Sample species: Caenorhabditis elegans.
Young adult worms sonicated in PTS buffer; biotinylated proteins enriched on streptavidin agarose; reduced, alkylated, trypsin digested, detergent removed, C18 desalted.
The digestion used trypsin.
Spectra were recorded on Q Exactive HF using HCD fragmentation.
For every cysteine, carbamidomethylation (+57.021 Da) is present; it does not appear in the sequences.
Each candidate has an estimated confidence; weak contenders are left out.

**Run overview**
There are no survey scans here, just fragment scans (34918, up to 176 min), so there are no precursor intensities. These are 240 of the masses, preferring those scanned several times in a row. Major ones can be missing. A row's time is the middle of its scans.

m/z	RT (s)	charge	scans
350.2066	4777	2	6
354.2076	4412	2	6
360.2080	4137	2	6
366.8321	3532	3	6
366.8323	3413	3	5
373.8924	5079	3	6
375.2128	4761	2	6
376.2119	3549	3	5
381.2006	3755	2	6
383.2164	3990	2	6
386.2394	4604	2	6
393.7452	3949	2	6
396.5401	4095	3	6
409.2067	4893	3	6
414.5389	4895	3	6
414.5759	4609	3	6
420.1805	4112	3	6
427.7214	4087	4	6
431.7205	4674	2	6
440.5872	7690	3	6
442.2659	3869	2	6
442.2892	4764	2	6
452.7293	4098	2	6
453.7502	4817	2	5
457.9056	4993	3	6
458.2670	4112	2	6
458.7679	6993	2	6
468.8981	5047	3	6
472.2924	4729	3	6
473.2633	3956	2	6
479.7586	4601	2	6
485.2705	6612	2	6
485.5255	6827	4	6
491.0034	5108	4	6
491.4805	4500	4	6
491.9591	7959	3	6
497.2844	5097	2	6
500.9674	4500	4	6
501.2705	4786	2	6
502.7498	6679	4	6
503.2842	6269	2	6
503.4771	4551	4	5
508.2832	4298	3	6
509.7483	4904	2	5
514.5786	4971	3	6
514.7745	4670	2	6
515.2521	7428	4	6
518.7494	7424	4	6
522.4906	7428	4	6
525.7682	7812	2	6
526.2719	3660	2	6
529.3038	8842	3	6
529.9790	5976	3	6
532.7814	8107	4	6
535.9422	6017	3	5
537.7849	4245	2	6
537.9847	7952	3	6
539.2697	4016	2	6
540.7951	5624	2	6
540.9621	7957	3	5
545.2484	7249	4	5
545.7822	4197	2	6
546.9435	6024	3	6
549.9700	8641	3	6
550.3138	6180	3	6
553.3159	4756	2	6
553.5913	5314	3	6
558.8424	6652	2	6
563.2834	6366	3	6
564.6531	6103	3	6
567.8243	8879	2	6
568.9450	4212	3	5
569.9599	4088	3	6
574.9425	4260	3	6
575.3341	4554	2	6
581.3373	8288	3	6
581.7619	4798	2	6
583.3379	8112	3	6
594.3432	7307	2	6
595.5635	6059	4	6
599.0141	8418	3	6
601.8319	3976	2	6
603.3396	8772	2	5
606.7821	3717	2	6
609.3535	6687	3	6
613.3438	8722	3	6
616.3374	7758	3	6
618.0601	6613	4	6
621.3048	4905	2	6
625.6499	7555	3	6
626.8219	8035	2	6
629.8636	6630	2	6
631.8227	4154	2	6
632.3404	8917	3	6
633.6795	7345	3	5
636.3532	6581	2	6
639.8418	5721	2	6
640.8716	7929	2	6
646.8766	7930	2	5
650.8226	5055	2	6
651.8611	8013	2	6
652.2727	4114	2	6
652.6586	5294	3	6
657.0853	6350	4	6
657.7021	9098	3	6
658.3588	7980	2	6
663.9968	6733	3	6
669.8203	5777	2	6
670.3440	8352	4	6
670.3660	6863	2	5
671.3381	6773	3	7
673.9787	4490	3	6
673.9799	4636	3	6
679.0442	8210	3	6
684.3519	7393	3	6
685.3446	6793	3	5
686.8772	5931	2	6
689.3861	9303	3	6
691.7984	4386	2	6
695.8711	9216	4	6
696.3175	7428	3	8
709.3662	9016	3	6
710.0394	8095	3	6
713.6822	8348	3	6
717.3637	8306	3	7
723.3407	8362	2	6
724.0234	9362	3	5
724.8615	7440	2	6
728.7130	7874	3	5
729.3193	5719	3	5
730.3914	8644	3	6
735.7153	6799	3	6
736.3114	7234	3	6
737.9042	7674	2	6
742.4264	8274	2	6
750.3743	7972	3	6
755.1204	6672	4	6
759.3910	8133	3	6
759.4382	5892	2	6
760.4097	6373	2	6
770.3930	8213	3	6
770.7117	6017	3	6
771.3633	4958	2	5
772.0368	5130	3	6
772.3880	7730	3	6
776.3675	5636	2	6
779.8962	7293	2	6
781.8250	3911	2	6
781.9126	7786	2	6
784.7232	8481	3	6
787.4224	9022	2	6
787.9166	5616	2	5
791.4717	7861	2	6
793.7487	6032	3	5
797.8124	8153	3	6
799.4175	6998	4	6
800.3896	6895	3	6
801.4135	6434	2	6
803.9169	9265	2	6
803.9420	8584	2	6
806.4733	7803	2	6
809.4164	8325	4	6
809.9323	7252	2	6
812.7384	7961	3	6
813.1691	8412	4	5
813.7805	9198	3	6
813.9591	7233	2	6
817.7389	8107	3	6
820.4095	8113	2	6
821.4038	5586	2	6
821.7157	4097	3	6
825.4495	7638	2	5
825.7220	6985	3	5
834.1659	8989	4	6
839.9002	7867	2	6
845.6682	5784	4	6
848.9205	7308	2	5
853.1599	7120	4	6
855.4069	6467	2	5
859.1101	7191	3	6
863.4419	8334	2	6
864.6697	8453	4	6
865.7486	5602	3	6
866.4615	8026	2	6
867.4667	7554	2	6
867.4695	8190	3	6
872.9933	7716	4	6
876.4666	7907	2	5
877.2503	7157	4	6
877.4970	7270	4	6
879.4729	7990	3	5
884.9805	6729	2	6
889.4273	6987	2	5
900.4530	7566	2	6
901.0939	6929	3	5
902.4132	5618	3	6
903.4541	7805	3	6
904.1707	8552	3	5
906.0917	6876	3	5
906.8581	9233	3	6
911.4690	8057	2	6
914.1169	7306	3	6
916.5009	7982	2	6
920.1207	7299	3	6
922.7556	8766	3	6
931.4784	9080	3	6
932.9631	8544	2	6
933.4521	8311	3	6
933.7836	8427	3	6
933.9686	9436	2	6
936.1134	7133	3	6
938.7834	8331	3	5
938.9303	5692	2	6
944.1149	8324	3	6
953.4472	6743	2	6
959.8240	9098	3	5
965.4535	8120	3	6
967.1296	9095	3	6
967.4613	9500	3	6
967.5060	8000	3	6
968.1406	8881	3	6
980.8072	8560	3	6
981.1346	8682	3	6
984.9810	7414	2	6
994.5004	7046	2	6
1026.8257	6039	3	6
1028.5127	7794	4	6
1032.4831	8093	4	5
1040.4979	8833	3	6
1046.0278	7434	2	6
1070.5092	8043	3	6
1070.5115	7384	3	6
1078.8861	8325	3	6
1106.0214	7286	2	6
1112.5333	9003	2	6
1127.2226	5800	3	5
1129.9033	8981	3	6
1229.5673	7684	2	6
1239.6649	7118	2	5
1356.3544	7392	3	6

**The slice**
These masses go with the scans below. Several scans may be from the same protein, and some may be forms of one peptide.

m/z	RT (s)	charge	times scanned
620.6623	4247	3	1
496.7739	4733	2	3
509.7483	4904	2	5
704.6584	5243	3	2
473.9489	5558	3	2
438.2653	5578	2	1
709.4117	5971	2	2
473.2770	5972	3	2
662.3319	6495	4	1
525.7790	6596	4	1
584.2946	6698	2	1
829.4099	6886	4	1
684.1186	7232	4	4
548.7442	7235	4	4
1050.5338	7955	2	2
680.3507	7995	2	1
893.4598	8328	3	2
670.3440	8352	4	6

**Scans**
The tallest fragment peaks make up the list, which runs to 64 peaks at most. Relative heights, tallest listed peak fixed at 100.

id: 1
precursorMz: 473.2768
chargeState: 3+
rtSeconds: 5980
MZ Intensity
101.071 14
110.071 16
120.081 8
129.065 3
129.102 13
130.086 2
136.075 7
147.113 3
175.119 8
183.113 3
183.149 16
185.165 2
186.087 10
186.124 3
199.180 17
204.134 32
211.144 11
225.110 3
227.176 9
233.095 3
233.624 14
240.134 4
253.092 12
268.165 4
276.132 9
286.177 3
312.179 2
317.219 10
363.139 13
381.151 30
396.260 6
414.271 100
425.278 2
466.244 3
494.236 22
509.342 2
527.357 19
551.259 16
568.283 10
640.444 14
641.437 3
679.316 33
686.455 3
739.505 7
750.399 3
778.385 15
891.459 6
Leading candidate: HDQIGQVLIPLGK - secure
From: Synaptotagmin-1 (snt-1, P34693)
Peaks accounted for:
147.113 → y1+
204.134 → y2+
317.219 → y3+
414.271 → y4+
527.357 → y5+
640.444 → y6+
739.505 → y7+
253.092 → b2+
381.151 → b3+
494.236 → b4+
551.259 → b5+
276.132 → b5++
679.316 → b6+
778.385 → b7+
129.102 → y1-H2O+
130.086 → y1-NH3+
186.124 → y2-H2O+
396.260 → y4-H2O+
363.139 → b3-H2O+
466.244 → a4+
183.149 → IP-CO internal
186.087 → GQ internal
199.180 → LI-CO internal
211.144 → IP internal
227.176 → LI internal
268.165 → PLG internal
101.071 → immonium Q
110.071 → immonium H

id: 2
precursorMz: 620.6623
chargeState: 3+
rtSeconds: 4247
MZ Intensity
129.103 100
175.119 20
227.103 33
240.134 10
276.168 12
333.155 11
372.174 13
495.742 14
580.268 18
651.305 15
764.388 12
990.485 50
Leading candidate: KEIEELKPEIASSGSSR - probable
From: Small ribosomal subunit protein RACK1 (rack-1, Q21215)
Peaks accounted for:
175.119 → y1+
580.268 → y6+
651.305 → y7+
764.388 → y8+
990.485 → y10+
495.742 → y10++
240.134 → b2-H2O+
227.103 → PE internal
372.174 → EIE internal

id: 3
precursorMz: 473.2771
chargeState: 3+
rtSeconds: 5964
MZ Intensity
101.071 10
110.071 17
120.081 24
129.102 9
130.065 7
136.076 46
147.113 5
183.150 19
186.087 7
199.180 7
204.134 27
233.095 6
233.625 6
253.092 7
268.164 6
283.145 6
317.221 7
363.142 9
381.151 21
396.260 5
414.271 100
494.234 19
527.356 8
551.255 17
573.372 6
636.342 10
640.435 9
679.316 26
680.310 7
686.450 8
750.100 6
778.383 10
Same precursor as scan 1 and at about the same time. Shared peaks include that scan's b6+, b7+, y1+, y2+, y3+, y4+, y5+ and y6+.
Leading candidate: HDQIGQVLIPLGK - secure
From: Synaptotagmin-1 (snt-1, P34693)
Peaks accounted for:
147.113 → y1+
204.134 → y2+
317.221 → y3+
414.271 → y4+
527.356 → y5+
640.435 → y6+
253.092 → b2+
381.151 → b3+
494.234 → b4+
551.255 → b5+
679.316 → b6+
778.383 → b7+
129.102 → y1-H2O+
396.260 → y4-H2O+
363.142 → b3-H2O+
186.087 → GQ internal
268.164 → PLG internal
101.071 → immonium Q
110.071 → immonium H

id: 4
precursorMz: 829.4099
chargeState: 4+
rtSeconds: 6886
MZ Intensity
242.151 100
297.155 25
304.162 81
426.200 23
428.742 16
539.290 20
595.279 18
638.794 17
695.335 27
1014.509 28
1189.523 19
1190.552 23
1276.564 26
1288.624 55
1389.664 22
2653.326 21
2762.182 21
Leading candidate: LQIFASHYAGEAPAQELVLSGADVDANKDER - uncertain
From: PH domain-containing protein (CELE_F42C5.9, Q20329), if the peptide is right
Peaks accounted for:
304.162 → y2+
595.279 → y11++
1276.564 → y12+
638.794 → y12++
426.200 → y12+++
1389.664 → y13+
695.335 → y13++
242.151 → b2+
1288.624 → b12+
1014.509 → b9-NH3+
297.155 → PAQ internal

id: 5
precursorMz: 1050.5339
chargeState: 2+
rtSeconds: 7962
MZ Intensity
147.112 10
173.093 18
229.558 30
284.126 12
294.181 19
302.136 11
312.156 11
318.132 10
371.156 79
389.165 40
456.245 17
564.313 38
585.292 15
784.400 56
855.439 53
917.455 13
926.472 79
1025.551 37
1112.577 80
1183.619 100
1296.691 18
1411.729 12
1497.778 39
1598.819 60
Leading candidate: ATESITSNLASVAAGYGNVFK - secure
From: Nicalin (nra-2, A5JYX8)
Peaks accounted for:
147.112 → y1+
294.181 → y2+
564.313 → y5+
784.400 → y7+
855.439 → y8+
926.472 → y9+
1025.551 → y10+
1112.577 → y11+
1183.619 → y12+
1296.691 → y13+
1497.778 → y15+
1598.819 → y16+
173.093 → b2+
302.136 → b3+
389.165 → b4+
917.455 → b9+
284.126 → b3-H2O+
371.156 → b4-H2O+
585.292 → b6-H2O+
318.132 → TES internal

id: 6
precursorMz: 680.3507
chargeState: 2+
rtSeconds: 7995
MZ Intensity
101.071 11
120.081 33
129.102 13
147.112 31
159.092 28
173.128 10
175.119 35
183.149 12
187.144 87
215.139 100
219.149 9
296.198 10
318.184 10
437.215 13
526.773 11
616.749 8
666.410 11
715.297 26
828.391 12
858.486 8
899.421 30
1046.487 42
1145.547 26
Leading candidate: TLVFAIYDFDR - secure
From: Synaptotagmin-1 (snt-1, P34693)
Peaks accounted for:
175.119 → y1+
437.215 → y3+
715.297 → y5+
828.391 → y6+
899.421 → y7+
1046.487 → y8+
1145.547 → y9+
215.139 → b2+
296.198 → b3-H2O+
187.144 → a2+
120.081 → immonium F

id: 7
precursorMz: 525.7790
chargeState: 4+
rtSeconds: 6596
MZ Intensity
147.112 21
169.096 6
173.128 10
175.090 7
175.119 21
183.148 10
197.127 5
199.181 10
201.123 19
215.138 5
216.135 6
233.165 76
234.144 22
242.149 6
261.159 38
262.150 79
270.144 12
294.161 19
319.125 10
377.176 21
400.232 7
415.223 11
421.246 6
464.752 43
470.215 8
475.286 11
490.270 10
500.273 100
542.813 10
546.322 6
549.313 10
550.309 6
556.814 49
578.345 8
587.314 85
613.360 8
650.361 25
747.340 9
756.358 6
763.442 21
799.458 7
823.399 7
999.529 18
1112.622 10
Leading candidate: GLHQLIHEAILQCPIDSR - secure
From: PH domain-containing protein (CELE_F42C5.9, Q20329)
Peaks accounted for:
175.119 → y1+
262.150 → y2+
377.176 → y3+
587.314 → y5+
294.161 → y5++
747.340 → y6+
549.313 → b5+
799.458 → b7+
400.232 → b7++
464.752 → b8++
999.529 → b9+
500.273 → b9++
1112.622 → b10+
556.814 → b10++
613.360 → b11++
242.149 → QL internal

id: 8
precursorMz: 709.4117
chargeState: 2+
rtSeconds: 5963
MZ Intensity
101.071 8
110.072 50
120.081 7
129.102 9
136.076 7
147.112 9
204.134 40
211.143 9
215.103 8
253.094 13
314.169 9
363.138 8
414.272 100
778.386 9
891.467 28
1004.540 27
The same neutral mass as scan 1, at another charge and at about the same time. The peaks in common include that scan's b2+, b7+, y1+, y2+ and y4+.
Leading candidate: HDQIGQVLIPLGK - secure
From: Synaptotagmin-1 (snt-1, P34693)
Peaks accounted for:
147.112 → y1+
204.134 → y2+
414.272 → y4+
253.094 → b2+
778.386 → b7+
891.467 → b8+
129.102 → y1-H2O+
363.138 → b3-H2O+
211.143 → IP internal
101.071 → immonium Q
110.072 → immonium H

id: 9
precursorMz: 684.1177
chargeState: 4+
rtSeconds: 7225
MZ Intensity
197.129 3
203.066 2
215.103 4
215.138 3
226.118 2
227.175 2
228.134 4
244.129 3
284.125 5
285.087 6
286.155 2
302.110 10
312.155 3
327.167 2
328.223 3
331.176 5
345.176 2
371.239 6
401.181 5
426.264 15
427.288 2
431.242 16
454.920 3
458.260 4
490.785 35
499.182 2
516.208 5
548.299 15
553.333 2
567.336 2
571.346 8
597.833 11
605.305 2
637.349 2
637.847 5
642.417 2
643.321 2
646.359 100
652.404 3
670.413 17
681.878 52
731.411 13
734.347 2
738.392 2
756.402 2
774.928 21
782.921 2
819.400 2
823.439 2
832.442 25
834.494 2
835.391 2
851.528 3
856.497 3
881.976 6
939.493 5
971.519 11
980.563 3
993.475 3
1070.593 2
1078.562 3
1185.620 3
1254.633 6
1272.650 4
Leading candidate: DKTILVWDVDSVAPVDEGPIGRPVR - secure
From: Small ribosomal subunit protein RACK1 (rack-1, Q21215)
Peaks accounted for:
371.239 → y3+
851.528 → y8+
426.264 → y8++
980.563 → y9+
490.785 → y9++
548.299 → y10++
597.833 → y11++
646.359 → y12++
431.242 → y12+++
681.878 → y13++
454.920 → y13+++
731.411 → y14++
774.928 → y15++
832.442 → y16++
881.976 → y17++
939.493 → y18++
244.129 → b2+
345.176 → b3+
458.260 → b4+
571.346 → b5+
670.413 → b6+
856.497 → b7+
971.519 → b8+
1070.593 → b9+
1185.620 → b10+
1272.650 → b11+
567.336 → y5-NH3+
834.494 → y8-NH3+
1078.562 → y10-NH3+
637.349 → y12-H2O++
637.847 → y12-NH3++
823.439 → y16-H2O++
226.118 → b2-H2O+
327.167 → b3-H2O+
553.333 → b5-H2O+
652.404 → b6-H2O+
1254.633 → b11-H2O+
642.417 → a6+
197.129 → PV internal
203.066 → DS internal
215.103 → DV internal
215.138 → TI internal
227.175 → IL internal
284.125 → EGP internal
286.155 → VW internal
312.155 → PVD internal
328.223 → TIL internal
401.181 → VWD internal
427.288 → TILV internal
516.208 → WDVD internal

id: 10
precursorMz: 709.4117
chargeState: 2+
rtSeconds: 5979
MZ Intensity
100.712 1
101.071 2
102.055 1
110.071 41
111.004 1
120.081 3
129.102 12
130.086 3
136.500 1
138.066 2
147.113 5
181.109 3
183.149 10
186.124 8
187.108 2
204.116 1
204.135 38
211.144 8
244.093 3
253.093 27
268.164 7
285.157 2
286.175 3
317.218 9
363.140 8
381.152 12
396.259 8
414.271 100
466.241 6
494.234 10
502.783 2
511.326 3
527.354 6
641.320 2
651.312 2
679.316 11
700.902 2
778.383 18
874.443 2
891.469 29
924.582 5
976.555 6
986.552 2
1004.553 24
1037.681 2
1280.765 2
The same precursor as scan 8 and at about the same time. Shared peaks include that scan's b2+, b7+, b8+, y1+, y2+ and y4+.
Leading candidate: HDQIGQVLIPLGK - secure
From: Synaptotagmin-1 (snt-1, P34693)
Peaks accounted for:
147.113 → y1+
204.135 → y2+
317.218 → y3+
414.271 → y4+
527.354 → y5+
924.582 → y9+
1037.681 → y10+
1280.765 → y12+
253.093 → b2+
381.152 → b3+
494.234 → b4+
679.316 → b6+
778.383 → b7+
891.469 → b8+
1004.553 → b9+
502.783 → b9++
129.102 → y1-H2O+
130.086 → y1-NH3+
186.124 → y2-H2O+
187.108 → y2-NH3+
396.259 → y4-H2O+
363.140 → b3-H2O+
874.443 → b8-NH3+
466.241 → a4+
976.555 → a9+
700.902 → precursor-NH3++
183.149 → IP-CO internal
211.144 → IP internal
244.093 → DQ internal
268.164 → PLG internal
285.157 → GQV internal
101.071 → immonium Q
110.071 → immonium H

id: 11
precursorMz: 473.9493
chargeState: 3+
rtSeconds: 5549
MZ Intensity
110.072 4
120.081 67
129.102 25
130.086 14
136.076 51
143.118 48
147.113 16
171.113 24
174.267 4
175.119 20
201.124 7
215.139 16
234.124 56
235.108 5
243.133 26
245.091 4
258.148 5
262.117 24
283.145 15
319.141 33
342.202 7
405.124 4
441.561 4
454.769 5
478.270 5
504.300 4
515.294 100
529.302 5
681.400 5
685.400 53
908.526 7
Leading candidate: unidentified

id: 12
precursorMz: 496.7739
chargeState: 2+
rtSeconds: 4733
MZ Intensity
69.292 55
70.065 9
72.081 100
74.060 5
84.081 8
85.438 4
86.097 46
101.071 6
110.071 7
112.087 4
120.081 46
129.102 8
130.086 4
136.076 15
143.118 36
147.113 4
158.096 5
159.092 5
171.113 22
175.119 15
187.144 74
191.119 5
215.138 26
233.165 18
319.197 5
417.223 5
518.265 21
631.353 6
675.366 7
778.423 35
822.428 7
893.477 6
Leading candidate: VAFNEITAK - secure
From: Synaptotagmin-1 (snt-1, P34693)
Peaks accounted for:
147.113 → y1+
319.197 → y3+
675.366 → y6+
822.428 → y7+
893.477 → y8+
171.113 → b2+
129.102 → y1-H2O+
130.086 → y1-NH3+
143.118 → a2+
187.144 → IT-CO internal
215.138 → IT internal
72.081 → immonium V
74.060 → immonium T
84.081 → immonium K-NH3
86.097 → immonium L/I
120.081 → immonium F

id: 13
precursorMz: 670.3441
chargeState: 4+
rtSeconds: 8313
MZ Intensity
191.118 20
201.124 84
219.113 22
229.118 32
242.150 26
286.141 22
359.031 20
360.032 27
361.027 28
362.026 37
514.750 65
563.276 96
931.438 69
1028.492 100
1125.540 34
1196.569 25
Leading candidate: IDLGAVIEEWKDIAPPPDDKEAEK - uncertain
From: Synaptotagmin-1 (snt-1, P34693), if the peptide is right
Peaks accounted for:
931.438 → y8+
1028.492 → y9+
514.750 → y9++
1125.540 → y10+
563.276 → y10++
1196.569 → y11+
229.118 → b2+
201.124 → a2+
242.150 → LGA internal
286.141 → DLG internal

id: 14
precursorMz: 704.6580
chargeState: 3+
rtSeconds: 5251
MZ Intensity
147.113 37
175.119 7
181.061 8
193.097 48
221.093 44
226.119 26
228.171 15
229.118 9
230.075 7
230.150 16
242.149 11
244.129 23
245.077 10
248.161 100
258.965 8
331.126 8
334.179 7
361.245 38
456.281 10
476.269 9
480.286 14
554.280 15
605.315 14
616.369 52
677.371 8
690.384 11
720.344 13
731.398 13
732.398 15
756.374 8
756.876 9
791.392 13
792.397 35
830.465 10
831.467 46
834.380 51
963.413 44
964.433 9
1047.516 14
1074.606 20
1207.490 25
Leading candidate: VKLDFSSQDEENDEDLTK - secure
From: Synaptotagmin-1 (snt-1, P34693)
Peaks accounted for:
147.113 → y1+
248.161 → y2+
361.245 → y3+
476.269 → y4+
605.315 → y5+
720.344 → y6+
834.380 → y7+
1207.490 → y10+
228.171 → b2+
456.281 → b4+
690.384 → b6+
230.150 → y2-H2O+
229.118 → LD internal
245.077 → DE internal
331.126 → SQD internal

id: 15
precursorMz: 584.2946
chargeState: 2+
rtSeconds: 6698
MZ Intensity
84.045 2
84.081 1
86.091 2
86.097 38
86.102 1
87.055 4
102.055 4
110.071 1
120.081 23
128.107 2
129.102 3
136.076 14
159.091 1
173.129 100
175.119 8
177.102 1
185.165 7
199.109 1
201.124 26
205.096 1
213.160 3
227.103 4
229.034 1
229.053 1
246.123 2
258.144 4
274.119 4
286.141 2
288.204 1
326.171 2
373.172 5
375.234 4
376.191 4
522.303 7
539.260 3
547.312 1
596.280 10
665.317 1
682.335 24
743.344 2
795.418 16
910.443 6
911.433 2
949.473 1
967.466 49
Leading candidate: SLGDICFSLR - secure
From: Synaptotagmin-1 (snt-1, P34693)
Peaks accounted for:
175.119 → y1+
288.204 → y2+
375.234 → y3+
522.303 → y4+
682.335 → y5+
795.418 → y6+
910.443 → y7+
967.466 → y8+
201.124 → b2+
258.144 → b3+
373.172 → b4+
173.129 → a2+
286.141 → LGD internal
86.097 → immonium L/I
120.081 → immonium F

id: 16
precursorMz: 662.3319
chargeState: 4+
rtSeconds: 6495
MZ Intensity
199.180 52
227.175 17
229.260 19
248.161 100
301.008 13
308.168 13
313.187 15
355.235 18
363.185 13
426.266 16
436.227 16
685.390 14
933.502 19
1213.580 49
Leading candidate: unidentified

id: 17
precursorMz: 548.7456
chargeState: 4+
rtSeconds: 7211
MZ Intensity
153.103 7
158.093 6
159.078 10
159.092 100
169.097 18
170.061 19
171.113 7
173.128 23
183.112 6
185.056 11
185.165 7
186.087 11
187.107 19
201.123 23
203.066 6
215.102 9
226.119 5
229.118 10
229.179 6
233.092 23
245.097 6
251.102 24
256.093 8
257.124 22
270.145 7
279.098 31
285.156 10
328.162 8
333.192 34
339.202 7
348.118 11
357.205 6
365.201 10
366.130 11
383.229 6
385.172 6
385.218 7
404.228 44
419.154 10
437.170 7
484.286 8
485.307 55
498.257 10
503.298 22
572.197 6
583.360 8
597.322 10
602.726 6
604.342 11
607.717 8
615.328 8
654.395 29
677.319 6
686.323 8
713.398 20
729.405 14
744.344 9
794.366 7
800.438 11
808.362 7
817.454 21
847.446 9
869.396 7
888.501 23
Leading candidate: no confident match

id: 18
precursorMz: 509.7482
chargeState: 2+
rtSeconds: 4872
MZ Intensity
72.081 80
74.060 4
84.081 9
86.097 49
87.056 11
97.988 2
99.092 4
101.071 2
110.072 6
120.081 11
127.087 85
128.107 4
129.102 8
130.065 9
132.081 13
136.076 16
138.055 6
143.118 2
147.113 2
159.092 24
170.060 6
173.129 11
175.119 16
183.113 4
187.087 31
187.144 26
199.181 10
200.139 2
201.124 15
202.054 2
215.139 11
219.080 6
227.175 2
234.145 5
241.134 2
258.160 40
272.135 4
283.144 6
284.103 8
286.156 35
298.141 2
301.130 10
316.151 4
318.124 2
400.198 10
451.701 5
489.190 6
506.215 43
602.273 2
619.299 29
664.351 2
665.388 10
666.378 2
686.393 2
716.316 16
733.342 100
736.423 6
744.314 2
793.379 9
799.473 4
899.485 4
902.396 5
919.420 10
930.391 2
Leading candidate: VWNLGNCR - secure
From: Small ribosomal subunit protein RACK1 (rack-1, Q21215)
Peaks accounted for:
175.119 → y1+
506.215 → y4+
619.299 → y5+
733.342 → y6+
919.420 → y7+
286.156 → b2+
400.198 → b3+
318.124 → y2-NH3+
489.190 → y4-NH3+
602.273 → y5-NH3+
716.316 → y6-NH3+
902.396 → y7-NH3+
451.701 → y7-NH3++
258.160 → a2+
301.130 → WN internal
72.081 → immonium V
86.097 → immonium L/I
87.056 → immonium N
159.092 → immonium W

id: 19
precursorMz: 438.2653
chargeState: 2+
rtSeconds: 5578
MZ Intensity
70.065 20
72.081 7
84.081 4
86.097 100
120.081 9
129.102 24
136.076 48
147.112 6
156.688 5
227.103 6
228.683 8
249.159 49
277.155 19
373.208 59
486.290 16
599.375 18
Leading candidate: LYLLPEK - secure
From: Synaptotagmin-1 (snt-1, P34693)
Peaks accounted for:
147.112 → y1+
373.208 → y3+
486.290 → y4+
599.375 → y5+
277.155 → b2+
129.102 → y1-H2O+
249.159 → a2+
227.103 → PE internal
70.065 → immonium P
84.081 → immonium K-NH3
86.097 → immonium L/I
136.076 → immonium Y

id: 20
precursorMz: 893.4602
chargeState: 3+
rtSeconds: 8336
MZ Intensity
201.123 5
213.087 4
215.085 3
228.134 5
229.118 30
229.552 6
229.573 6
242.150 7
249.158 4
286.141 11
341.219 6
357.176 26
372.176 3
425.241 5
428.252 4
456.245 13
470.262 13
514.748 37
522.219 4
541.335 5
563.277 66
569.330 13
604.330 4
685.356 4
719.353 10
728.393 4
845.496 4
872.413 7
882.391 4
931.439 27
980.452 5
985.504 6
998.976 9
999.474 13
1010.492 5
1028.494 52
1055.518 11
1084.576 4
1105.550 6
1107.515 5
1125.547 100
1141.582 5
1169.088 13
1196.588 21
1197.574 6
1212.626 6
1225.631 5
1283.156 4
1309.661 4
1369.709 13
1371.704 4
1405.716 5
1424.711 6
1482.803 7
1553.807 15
Leading candidate: IDLGAVIEEWKDIAPPPDDKEAEK - secure
From: Synaptotagmin-1 (snt-1, P34693)
Peaks accounted for:
604.330 → y5+
719.353 → y6+
931.439 → y8+
1028.494 → y9+
514.748 → y9++
1125.547 → y10+
563.277 → y10++
1196.588 → y11+
1309.661 → y12+
1424.711 → y13+
998.976 → y17++
1055.518 → y18++
1169.088 → y21++
1225.631 → y22++
1283.156 → y23++
229.118 → b2+
470.262 → b5+
569.330 → b6+
1369.709 → b12+
685.356 → b12++
1482.803 → b13+
1553.807 → b14+
1010.492 → y9-H2O+
1107.515 → y10-H2O+
201.123 → a2+
541.335 → a6+
213.087 → PD internal
228.134 → GAV internal
242.150 → LGA internal
286.141 → DLG internal
341.219 → LGAV internal
357.176 → DLGA internal
372.176 → IEE internal
428.252 → KDIA internal
522.219 → PPPDD internal
999.474 → y17++ isotope

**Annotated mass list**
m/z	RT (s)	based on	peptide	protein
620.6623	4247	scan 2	KEIEELKPEIASSGSSR	rack-1
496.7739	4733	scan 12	VAFNEITAK	snt-1
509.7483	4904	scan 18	VWNLGNCR	rack-1
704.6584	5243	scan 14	VKLDFSSQDEENDEDLTK	snt-1
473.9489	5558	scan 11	no label	-
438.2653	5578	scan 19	LYLLPEK	snt-1
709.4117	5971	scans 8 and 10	HDQIGQVLIPLGK	snt-1
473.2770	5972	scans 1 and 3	HDQIGQVLIPLGK	snt-1
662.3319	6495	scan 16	no label	-
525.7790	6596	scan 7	GLHQLIHEAILQCPIDSR	PH domain-containing protein (Q20329)
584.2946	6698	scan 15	SLGDICFSLR	snt-1
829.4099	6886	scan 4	LQIFASHYAGEAPAQELVLSGADVDANKDER (uncertain)	PH domain-containing protein (Q20329), if the peptide is right
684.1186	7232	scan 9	DKTILVWDVDSVAPVDEGPIGRPVR	rack-1
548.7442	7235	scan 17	no label	-
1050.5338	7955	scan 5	ATESITSNLASVAAGYGNVFK	nra-2
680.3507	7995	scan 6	TLVFAIYDFDR	snt-1
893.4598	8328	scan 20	IDLGAVIEEWKDIAPPPDDKEAEK	snt-1
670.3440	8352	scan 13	IDLGAVIEEWKDIAPPPDDKEAEK (uncertain)	snt-1, if the peptide is right

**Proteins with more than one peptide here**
- Scans 1, 3, 6, 8, 10, 12, 14, 15, 19 and 20: 7 peptides of Synaptotagmin-1 (snt-1, P34693). These scans cover residues 2-19, 201-207, 232-251 and 255-301 of its 441 residues. Scan 13 may belong here too.
- Scans 2, 9 and 18: 3 peptides of Small ribosomal subunit protein RACK1 (rack-1, Q21215). These scans cover residues 39-63, 182-189 and 271-287 of its 325 residues.